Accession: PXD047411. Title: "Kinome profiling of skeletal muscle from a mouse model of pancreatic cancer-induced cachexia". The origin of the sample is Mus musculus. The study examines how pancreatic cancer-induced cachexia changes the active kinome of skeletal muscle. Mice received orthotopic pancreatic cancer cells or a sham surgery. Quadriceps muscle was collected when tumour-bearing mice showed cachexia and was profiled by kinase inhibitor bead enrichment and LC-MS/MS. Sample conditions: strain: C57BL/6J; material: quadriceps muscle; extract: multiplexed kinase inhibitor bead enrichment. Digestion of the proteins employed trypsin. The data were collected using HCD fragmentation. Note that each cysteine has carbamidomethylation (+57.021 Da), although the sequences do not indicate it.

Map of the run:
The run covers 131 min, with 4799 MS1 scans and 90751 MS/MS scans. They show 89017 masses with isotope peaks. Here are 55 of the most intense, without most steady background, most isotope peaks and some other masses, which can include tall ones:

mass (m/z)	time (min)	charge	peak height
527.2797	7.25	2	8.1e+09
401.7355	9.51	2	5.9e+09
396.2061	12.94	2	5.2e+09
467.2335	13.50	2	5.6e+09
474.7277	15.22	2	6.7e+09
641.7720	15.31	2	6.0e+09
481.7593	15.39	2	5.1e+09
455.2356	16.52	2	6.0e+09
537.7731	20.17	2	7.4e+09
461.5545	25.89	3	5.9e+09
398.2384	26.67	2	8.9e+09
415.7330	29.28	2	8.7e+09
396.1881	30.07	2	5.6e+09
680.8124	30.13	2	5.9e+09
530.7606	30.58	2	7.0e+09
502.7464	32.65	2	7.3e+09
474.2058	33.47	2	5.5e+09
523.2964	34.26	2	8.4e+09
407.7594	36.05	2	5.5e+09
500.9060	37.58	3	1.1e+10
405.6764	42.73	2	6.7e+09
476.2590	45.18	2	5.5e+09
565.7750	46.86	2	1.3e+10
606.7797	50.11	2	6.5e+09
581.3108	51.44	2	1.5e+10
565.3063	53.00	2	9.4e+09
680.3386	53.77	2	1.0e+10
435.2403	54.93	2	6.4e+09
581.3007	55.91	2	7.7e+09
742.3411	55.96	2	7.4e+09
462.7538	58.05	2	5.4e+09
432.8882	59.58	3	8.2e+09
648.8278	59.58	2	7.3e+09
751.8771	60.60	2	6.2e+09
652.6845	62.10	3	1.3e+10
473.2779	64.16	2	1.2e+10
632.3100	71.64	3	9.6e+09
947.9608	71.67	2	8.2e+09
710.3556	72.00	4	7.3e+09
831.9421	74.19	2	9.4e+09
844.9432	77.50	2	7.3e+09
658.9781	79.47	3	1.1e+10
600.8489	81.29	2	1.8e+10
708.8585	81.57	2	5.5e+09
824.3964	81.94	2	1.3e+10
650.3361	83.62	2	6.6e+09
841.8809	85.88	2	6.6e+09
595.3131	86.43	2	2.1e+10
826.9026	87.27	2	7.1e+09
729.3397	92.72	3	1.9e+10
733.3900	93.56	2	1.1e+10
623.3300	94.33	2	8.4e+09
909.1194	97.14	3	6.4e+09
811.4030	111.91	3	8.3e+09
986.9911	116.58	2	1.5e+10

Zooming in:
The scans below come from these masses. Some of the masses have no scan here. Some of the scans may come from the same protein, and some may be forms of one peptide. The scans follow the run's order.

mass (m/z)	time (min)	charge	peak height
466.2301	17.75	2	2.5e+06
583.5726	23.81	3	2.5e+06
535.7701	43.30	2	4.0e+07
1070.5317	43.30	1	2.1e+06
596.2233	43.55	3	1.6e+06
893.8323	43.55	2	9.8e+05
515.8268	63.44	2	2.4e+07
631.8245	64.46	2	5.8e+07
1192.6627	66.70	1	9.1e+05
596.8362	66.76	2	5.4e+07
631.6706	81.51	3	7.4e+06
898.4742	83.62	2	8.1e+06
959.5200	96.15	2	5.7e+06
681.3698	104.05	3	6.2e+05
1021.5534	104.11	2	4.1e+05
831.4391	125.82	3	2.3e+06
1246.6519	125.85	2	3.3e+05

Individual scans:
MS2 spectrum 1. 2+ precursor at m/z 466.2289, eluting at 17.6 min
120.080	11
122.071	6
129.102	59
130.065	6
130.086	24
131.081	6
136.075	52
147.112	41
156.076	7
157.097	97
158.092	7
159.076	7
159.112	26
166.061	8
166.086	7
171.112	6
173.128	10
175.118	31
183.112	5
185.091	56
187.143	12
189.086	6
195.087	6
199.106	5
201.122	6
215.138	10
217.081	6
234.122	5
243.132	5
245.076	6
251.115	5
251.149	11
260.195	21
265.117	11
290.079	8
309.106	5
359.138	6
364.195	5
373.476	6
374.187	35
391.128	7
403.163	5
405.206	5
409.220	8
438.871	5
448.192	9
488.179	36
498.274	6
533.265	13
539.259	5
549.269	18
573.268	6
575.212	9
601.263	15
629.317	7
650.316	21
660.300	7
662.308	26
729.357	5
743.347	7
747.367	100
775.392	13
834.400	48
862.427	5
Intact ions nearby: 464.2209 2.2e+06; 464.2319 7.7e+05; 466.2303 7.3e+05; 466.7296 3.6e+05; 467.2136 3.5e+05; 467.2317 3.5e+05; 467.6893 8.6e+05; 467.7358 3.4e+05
Fragment assignments:
  147.11 y1 +K
  260.20 y2 +I
  549.27 y4 +CE
  650.32 y5 +T
  747.37 y6 +P
  374.19 y6++
  834.40 y7 +S
  185.09 b2 +PS
  129.10 y1-H2O
  130.09 y1-NH3
  729.36 y6-H2O
  157.10 a2
  171.11 internal PT-CO
  199.11 internal PT
  215.14 internal EI-CO
  243.13 internal EI
  290.08 internal CE
  359.14 internal PTC
  391.13 internal TCE
  403.16 internal CEI
  488.18 internal PTCE
  601.26 internal PTCEI
Candidate sequences:
1. PSPTCEIK, very strong

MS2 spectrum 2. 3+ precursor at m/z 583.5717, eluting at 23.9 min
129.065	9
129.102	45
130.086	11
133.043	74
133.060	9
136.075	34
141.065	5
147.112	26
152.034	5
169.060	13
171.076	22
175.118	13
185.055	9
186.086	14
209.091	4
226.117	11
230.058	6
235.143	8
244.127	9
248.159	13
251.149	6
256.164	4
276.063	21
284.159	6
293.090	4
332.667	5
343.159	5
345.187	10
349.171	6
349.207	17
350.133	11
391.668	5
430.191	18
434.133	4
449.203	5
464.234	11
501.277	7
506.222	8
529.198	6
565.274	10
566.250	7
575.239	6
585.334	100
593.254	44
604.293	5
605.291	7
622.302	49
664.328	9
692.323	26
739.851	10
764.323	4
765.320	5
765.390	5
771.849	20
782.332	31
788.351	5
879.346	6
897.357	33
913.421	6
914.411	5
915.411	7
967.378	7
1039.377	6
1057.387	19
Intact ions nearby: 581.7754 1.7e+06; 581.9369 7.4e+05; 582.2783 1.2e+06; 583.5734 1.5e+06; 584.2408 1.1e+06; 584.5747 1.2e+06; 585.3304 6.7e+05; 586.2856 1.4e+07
Fragment assignments:
  147.11 y1 +K
  248.16 y2 +T
  349.21 y3 +T
  464.23 y4 +D
  622.30 y6 +GT
  782.33 y7 +C
  391.67 y7++
  897.36 y8 +D
  1057.39 y9 +C
  529.20 y9++
  244.13 b2 +DK
  430.19 b4 +GE
  593.25 b5 +Y
  692.32 b6 +V
  967.38 b8 +CD
  129.10 y1-H2O
  130.09 y1-NH3
  604.29 y6-H2O
  764.32 y7-H2O
  879.35 y8-H2O
  1039.38 y9-H2O
  226.12 b2-H2O
  575.24 b5-H2O
  664.33 a6
  276.06 internal CD
  350.13 internal GEY
  434.13 internal DCGT
  449.20 internal GEYV
  133.04 immonium C(cam)
  136.08 immonium Y
Candidate sequences:
1. DKGEYVCDCGTDTTK, very strong

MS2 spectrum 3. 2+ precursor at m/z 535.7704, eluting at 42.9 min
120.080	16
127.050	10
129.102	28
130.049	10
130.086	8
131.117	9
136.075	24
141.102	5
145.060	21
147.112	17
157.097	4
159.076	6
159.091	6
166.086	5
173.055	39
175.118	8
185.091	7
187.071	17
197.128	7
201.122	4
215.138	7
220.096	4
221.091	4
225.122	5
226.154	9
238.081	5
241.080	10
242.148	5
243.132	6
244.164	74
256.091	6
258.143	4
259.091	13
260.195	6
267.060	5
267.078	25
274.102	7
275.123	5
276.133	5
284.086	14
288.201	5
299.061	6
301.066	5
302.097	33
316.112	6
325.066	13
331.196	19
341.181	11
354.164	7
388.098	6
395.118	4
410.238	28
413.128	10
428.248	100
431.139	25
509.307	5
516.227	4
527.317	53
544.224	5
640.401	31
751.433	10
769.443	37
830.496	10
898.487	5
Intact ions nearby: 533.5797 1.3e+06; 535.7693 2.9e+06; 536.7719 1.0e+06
Fragment assignments:
  147.11 y1 +K
  244.16 y2 +P
  331.20 y3 +S
  428.25 y4 +P
  527.32 y5 +V
  640.40 y6 +I
  769.44 y7 +E
  898.49 y8 +E
  173.06 b2 +DG
  302.10 b3 +E
  431.14 b4 +E
  544.22 b5 +I
  129.10 y1-H2O
  130.09 y1-NH3
  226.15 y2-H2O
  410.24 y4-H2O
  509.31 y5-H2O
  751.43 y7-H2O
  284.09 b3-H2O
  413.13 b4-H2O
  145.06 a2
  274.10 a3
  516.23 a5
  157.10 internal PS-CO
  159.08 internal GE-CO
  185.09 internal PS
  187.07 internal GE
  197.13 internal VP
  215.14 internal EI-CO
  225.12 internal EI-H2O
  241.08 internal EE-H2O
  243.13 internal EI
  259.09 internal EE
  316.11 internal GEE
Candidate sequences:
1. DGEEIVPSPK, very strong

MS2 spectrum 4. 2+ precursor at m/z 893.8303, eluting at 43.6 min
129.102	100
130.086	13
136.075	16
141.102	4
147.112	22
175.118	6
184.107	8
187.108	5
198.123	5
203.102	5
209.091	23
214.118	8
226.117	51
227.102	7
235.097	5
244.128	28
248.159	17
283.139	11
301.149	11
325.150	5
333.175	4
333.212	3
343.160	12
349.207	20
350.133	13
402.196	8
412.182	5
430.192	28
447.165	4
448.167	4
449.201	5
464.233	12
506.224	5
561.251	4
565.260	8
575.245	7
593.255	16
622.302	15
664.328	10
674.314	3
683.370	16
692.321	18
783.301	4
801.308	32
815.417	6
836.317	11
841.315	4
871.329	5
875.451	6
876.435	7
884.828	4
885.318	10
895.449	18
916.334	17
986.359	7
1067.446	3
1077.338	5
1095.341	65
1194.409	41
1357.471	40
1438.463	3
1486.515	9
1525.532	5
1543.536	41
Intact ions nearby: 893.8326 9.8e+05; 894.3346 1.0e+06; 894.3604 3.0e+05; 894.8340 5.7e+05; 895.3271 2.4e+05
Compared with scan 2, the neutral mass is about 37.95 Da heavier. Shared peaks include scan 2's b4, b5, b6, y1, y2, y3, y4 and y6. Moved by the same mass: scan 2's y9 to 1095.34.
Fragment assignments:
  147.11 y1 +K
  248.16 y2 +T
  349.21 y3 +T
  464.23 y4 +D
  622.30 y6 +GT
  1095.34 y9 +CD(+37.95)C
  1194.41 y10 +V
  1357.47 y11 +Y
  1486.52 y12 +E
  1543.54 y13 +G
  836.32 y14++ +K
  244.13 b2 +DK
  301.15 b3 +G
  430.19 b4 +E
  593.26 b5 +Y
  692.32 b6 +V
  1438.46 b12
  129.10 y1-H2O
  130.09 y1-NH3
  1077.34 y9-H2O
  1525.53 y13-H2O
  226.12 b2-H2O
  227.10 b2-NH3
  283.14 b3-H2O
  412.18 b4-H2O
  575.25 b5-H2O
  674.31 b6-H2O
  402.20 a4
  565.26 a5
  664.33 a6
  884.83 p-H2O++
  885.32 p-NH3++
  203.10 internal TT
  350.13 internal GEY
  449.20 internal GEYV
  136.08 immonium Y
Candidate sequences:
1. DKGEYVCDCGTDTTK, carrying a calcium ion in place of two protons (+37.947 Da) at an undetermined site, strong

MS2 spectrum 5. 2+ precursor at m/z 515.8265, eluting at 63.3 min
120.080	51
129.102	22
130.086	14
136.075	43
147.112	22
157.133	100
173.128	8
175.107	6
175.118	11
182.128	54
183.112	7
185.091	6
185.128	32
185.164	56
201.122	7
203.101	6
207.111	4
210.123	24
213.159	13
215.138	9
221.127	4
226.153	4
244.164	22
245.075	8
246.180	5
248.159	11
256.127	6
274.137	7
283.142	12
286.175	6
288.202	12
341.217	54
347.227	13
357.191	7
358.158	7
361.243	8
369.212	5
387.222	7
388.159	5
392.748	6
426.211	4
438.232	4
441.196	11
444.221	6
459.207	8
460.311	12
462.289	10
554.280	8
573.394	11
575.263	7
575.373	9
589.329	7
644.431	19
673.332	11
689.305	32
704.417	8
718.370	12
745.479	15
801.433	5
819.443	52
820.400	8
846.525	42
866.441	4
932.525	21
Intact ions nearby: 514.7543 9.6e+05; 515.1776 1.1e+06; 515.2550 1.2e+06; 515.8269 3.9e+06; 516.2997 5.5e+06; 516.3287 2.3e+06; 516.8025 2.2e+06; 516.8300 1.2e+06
Fragment assignments:
  147.11 y1 +K
  246.18 y2 +V
  347.23 y3 +T
  460.31 y4 +L
  573.39 y5 +I
  644.43 y6 +A
  745.48 y7 +T
  846.53 y8 +T
  185.13 b2 +AI
  286.18 b3 +T
  387.22 b4 +T
  129.10 y1-H2O
  130.09 y1-NH3
  369.21 b4-H2O
  157.13 a2
  256.13 internal TTA-H2O
  274.14 internal TTA
Candidate sequences:
1. AITTAILTVK, very strong

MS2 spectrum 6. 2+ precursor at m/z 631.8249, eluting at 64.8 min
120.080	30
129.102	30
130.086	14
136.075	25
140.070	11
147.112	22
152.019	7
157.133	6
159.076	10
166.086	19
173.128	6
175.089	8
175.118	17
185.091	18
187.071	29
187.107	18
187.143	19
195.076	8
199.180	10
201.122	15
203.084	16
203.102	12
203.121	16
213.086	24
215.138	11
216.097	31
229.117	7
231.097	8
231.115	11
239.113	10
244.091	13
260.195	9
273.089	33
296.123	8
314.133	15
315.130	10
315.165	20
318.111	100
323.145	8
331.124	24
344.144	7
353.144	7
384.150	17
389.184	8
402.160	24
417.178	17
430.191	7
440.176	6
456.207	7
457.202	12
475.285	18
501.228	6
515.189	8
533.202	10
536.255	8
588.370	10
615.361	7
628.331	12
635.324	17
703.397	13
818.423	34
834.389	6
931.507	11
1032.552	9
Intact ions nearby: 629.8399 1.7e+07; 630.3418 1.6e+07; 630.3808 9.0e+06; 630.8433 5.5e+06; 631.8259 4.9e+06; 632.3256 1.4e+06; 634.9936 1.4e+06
Fragment assignments:
  147.11 y1 +K
  260.20 y2 +I
  475.29 y4 +SQ
  588.37 y5 +I
  703.40 y6 +D
  818.42 y7 +D
  931.51 y8 +L
  1032.55 y9 +T
  231.10 b2 +ET
  129.10 y1-H2O
  130.09 y1-NH3
  213.09 b2-H2O
  314.13 b3-H2O
  203.10 a2
Candidate sequences:
1. ETTLDDISQIK, very strong

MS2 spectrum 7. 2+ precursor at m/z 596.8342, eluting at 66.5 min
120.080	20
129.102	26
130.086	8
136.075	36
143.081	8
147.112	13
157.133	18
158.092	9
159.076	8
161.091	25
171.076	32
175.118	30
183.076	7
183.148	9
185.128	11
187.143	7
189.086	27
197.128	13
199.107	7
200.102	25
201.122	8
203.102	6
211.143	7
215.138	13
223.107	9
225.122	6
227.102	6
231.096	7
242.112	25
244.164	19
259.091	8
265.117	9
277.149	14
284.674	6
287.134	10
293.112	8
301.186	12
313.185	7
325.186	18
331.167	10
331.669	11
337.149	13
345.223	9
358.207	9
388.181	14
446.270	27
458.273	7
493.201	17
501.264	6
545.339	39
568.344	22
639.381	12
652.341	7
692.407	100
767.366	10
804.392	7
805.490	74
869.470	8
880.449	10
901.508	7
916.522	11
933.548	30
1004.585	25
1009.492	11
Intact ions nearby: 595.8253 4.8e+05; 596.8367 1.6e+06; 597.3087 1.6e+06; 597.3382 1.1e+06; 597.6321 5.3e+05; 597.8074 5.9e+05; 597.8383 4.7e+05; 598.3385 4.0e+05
Fragment assignments:
  175.12 y1 +R
  345.22 y3 +GI
  446.27 y4 +T
  545.34 y5 +V
  692.41 y6 +F
  805.49 y7 +L
  933.55 y8 +Q
  1004.59 y9 +A
  189.09 b2 +TS
  388.18 b4 +AQ
  501.26 b5 +L
  158.09 y1-NH3
  916.52 y8-NH3
  458.27 y8-H2O++
  171.08 b2-H2O
  242.11 b3-H2O
  161.09 a2
  159.08 internal SA
  200.10 internal AQ
  201.12 internal VT
  287.13 internal SAQ
  313.19 internal AQL
  120.08 immonium F
Candidate sequences:
1. TSAQLFVTGIR, very strong

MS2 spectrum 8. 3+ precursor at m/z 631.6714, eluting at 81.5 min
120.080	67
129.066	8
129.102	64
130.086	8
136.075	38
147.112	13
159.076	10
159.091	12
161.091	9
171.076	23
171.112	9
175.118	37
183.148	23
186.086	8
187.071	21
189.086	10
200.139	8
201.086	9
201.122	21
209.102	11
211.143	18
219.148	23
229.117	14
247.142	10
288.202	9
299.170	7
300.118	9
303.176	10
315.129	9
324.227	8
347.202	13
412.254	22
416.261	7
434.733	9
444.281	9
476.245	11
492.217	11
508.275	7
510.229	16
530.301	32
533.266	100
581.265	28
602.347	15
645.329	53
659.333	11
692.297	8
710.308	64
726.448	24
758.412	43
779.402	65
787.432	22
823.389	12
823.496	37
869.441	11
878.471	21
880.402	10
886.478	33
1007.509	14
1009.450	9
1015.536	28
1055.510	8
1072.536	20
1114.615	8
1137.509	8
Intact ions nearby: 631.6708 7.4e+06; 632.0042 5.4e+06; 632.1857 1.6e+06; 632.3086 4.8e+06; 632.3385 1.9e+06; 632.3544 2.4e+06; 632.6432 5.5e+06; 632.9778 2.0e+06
Fragment assignments:
  175.12 y1 +R
  347.20 y3 +TA
  476.25 y4 +E
  533.27 y5 +G
  779.40 y7 +FV
  878.47 y8 +V
  1007.51 y9 +E
  229.12 b2 +VE
  787.43 b7
  1015.54 b9 +VE
  508.28 b9++
  1114.62 b10 +V
  201.12 a2
  659.33 internal PLYGVE
  120.08 immonium F
  136.08 immonium Y
Candidate sequences:
1. VEKPLYGVEVFVGETAR, very strong
Apparently also in the isolation window: HADSVAELGEQIDNLQR (3+, m/z 632.31): b2 209.10, y2 303.18, y3 416.26, b5 510.23, y4 530.30, b6 581.27, y5 645.33, b7 710.31, y6 758.41, b8 823.39, b10 1009.45, y9 1072.54, b11 1137.51

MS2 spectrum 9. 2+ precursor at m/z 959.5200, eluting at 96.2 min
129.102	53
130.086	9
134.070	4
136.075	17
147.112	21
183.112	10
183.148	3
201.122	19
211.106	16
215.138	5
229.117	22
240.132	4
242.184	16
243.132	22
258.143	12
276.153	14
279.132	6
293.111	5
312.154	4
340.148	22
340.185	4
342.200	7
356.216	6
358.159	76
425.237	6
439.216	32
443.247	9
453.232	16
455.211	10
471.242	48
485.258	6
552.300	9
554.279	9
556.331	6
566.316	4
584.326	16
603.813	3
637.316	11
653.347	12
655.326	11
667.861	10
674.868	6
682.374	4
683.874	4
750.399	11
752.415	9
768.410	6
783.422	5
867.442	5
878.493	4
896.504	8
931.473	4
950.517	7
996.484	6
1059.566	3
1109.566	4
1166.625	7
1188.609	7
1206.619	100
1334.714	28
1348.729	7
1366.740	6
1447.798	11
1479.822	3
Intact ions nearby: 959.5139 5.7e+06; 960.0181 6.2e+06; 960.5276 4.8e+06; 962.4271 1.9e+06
Fragment assignments:
  147.11 y1 +K
  276.15 y2 +E
  439.22 y3 +Y
  552.30 y4 +I
  653.35 y5 +T
  752.42 y6 +V
  867.44 y7 +D
  996.48 y8 +E
  1109.57 y9 +I
  1206.62 y10 +P
  603.81 y10++
  1334.71 y11 +K
  667.86 y11++
  1447.80 y12 +L
  229.12 b2 +EV
  358.16 b3 +E
  471.24 b4 +L
  584.33 b5 +L
  1166.63 b10
  1366.74 b12 +VT
  683.87 b12++
  1479.82 b13 +I
  129.10 y1-H2O
  130.09 y1-NH3
  258.14 y2-H2O
  1188.61 y10-H2O
  211.11 b2-H2O
  340.15 b3-H2O
  453.23 b4-H2O
  566.32 b5-H2O
  1348.73 b12-H2O
  674.87 b12-H2O++
  201.12 a2
  443.25 a4
  556.33 a5
  950.52 p-H2O++
  215.14 internal TI
  242.18 internal LK
  243.13 internal EL
  293.11 internal YE
  340.19 internal PIE
  342.20 internal VEL
  356.22 internal ELL
  455.21 internal PIED
  554.28 internal PIEDV
  655.33 internal PIEDVT
  136.08 immonium Y
Candidate sequences:
1. EVELLKPIEDVTIYEK, very strong

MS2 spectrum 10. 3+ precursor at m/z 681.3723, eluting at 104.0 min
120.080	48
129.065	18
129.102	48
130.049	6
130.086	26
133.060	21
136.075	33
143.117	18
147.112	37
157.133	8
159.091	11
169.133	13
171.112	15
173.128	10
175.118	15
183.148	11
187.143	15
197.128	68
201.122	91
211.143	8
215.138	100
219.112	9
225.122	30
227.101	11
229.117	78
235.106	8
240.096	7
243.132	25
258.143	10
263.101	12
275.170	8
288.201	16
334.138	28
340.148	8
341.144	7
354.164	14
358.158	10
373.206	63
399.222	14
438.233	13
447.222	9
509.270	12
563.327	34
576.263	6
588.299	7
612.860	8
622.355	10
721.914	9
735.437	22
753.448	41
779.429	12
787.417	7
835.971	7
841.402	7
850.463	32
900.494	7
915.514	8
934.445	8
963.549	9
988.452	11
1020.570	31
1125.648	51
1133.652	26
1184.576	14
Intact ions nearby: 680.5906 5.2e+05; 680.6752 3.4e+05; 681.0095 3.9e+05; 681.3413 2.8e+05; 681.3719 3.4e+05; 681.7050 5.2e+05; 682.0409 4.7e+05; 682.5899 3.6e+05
Fragment assignments:
  147.11 y1 +K
  373.21 y3 +PE
  787.42 y7
  915.51 y8 +K
  1125.65 y10 +PL
  563.33 y10++
  612.86 y11++ +V
  721.91 y13++ +FA
  779.43 y14++ +D
  835.97 y15++ +L
  900.49 y16++ +E
  243.13 b2 +EI
  129.10 y1-H2O
  130.09 y1-NH3
  258.14 y2-H2O
  225.12 b2-H2O
  354.16 b3-H2O
  215.14 a2
  334.14 internal DFA
  340.15 internal ELD-H2O
  358.16 internal ELD
  447.22 internal LDFA
  120.08 immonium F
Candidate sequences:
1. EIELDFAVPLKDVTVPEK, very strong
Apparently also in the isolation window: VELGIDLLAYGAK (2+, m/z 681.38): b2 229.12, y3 275.17, b4 399.22, y4 438.23, y5 509.27, y6 622.36, y7 735.44, y8 850.46, y9 963.55, y10 1020.57, y11 1133.65

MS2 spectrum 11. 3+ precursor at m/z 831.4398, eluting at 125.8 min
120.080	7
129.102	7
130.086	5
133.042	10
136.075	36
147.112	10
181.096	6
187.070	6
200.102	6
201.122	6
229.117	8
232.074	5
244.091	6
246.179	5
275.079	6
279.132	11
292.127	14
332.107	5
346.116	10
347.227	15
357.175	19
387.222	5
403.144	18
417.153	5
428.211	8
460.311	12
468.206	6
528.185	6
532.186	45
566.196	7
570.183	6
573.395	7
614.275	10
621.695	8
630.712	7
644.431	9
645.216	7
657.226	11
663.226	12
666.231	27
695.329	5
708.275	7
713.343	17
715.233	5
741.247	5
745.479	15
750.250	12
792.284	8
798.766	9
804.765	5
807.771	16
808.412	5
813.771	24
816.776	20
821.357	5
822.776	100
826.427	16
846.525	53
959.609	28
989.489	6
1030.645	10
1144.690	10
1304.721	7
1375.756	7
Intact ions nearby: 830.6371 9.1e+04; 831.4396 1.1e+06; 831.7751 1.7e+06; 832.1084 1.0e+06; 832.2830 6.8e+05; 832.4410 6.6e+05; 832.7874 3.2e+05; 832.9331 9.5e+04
Against scan 5, this peptide measures about 1461.66 Da heavier. The peaks in common include that scan's y1, y2, y3, y4, y5, y6, y7 and y8.
Fragment assignments:
  147.11 y1 +K
  246.18 y2 +V
  347.23 y3 +T
  460.31 y4 +L
  573.40 y5 +I
  644.43 y6 +A
  745.48 y7 +T
  846.53 y8 +T
  959.61 y9 +I
  1030.65 y10 +A
  1144.69 y11 +N
  1304.72 y12 +C
  1375.76 y13 +A
  229.12 b2 +LD
  357.18 b3 +Q
  428.21 b4 +A
  614.28 b6 +GE
  713.34 b7 +V
  826.43 b8 +L
  989.49 b9 +Y
  129.10 y1-H2O
  130.09 y1-NH3
  468.21 b5-NH3
  695.33 b7-H2O
  808.41 b8-H2O
  201.12 a2
  187.07 internal GE
  200.10 internal QA
  232.07 internal AC
  244.09 internal DQ
  275.08 internal CN
  292.13 internal YQ
  346.12 internal ACN
  387.22 internal AITT
  417.15 internal ACNA
  133.04 immonium C(cam)
  136.08 immonium Y
Candidate sequences:
1. LDQAGEVLYQACNAITTAILTVK, very strong

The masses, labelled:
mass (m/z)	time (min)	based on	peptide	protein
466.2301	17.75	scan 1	PSPTCEIK	Ttn
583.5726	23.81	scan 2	DKGEYVCDCGTDTTK	Ttn
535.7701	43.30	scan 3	DGEEIVPSPK	Ttn
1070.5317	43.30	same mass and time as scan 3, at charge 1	DGEEIVPSPK	Ttn
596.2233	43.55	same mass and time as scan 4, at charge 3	DKGEYVCDCGTDTTK with a calcium ion in place of two protons (+37.947 Da); the site is not settled	Ttn
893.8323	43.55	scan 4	DKGEYVCDCGTDTTK, carrying a calcium ion in place of two protons (+37.947 Da) at an undetermined site	Ttn
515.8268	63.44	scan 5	AITTAILTVK	Ttn
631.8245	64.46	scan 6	ETTLDDISQIK	Ttn
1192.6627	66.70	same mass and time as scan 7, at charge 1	TSAQLFVTGIR	Ttn
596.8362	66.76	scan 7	TSAQLFVTGIR	Ttn
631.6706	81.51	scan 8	VEKPLYGVEVFVGETAR	Ttn
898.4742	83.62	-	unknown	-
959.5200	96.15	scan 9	EVELLKPIEDVTIYEK	Ttn
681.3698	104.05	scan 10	EIELDFAVPLKDVTVPEK	Ttn
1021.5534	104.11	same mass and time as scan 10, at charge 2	EIELDFAVPLKDVTVPEK	Ttn
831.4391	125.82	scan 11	LDQAGEVLYQACNAITTAILTVK	Ttn
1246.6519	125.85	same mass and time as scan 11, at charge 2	LDQAGEVLYQACNAITTAILTVK	Ttn

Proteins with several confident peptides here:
- Scans 1, 2, 3, 4, 5, 6, 7, 8, 9, 10 and 11: 10 peptides of Titin (Ttn, A2ASS6). These scans cover residues 13185-13200, 13227-13234, 13249-13289, 13352-13362, 13423-13433, 13486-13495, 13516-13530 and 13542-13558 of its 35213 residues.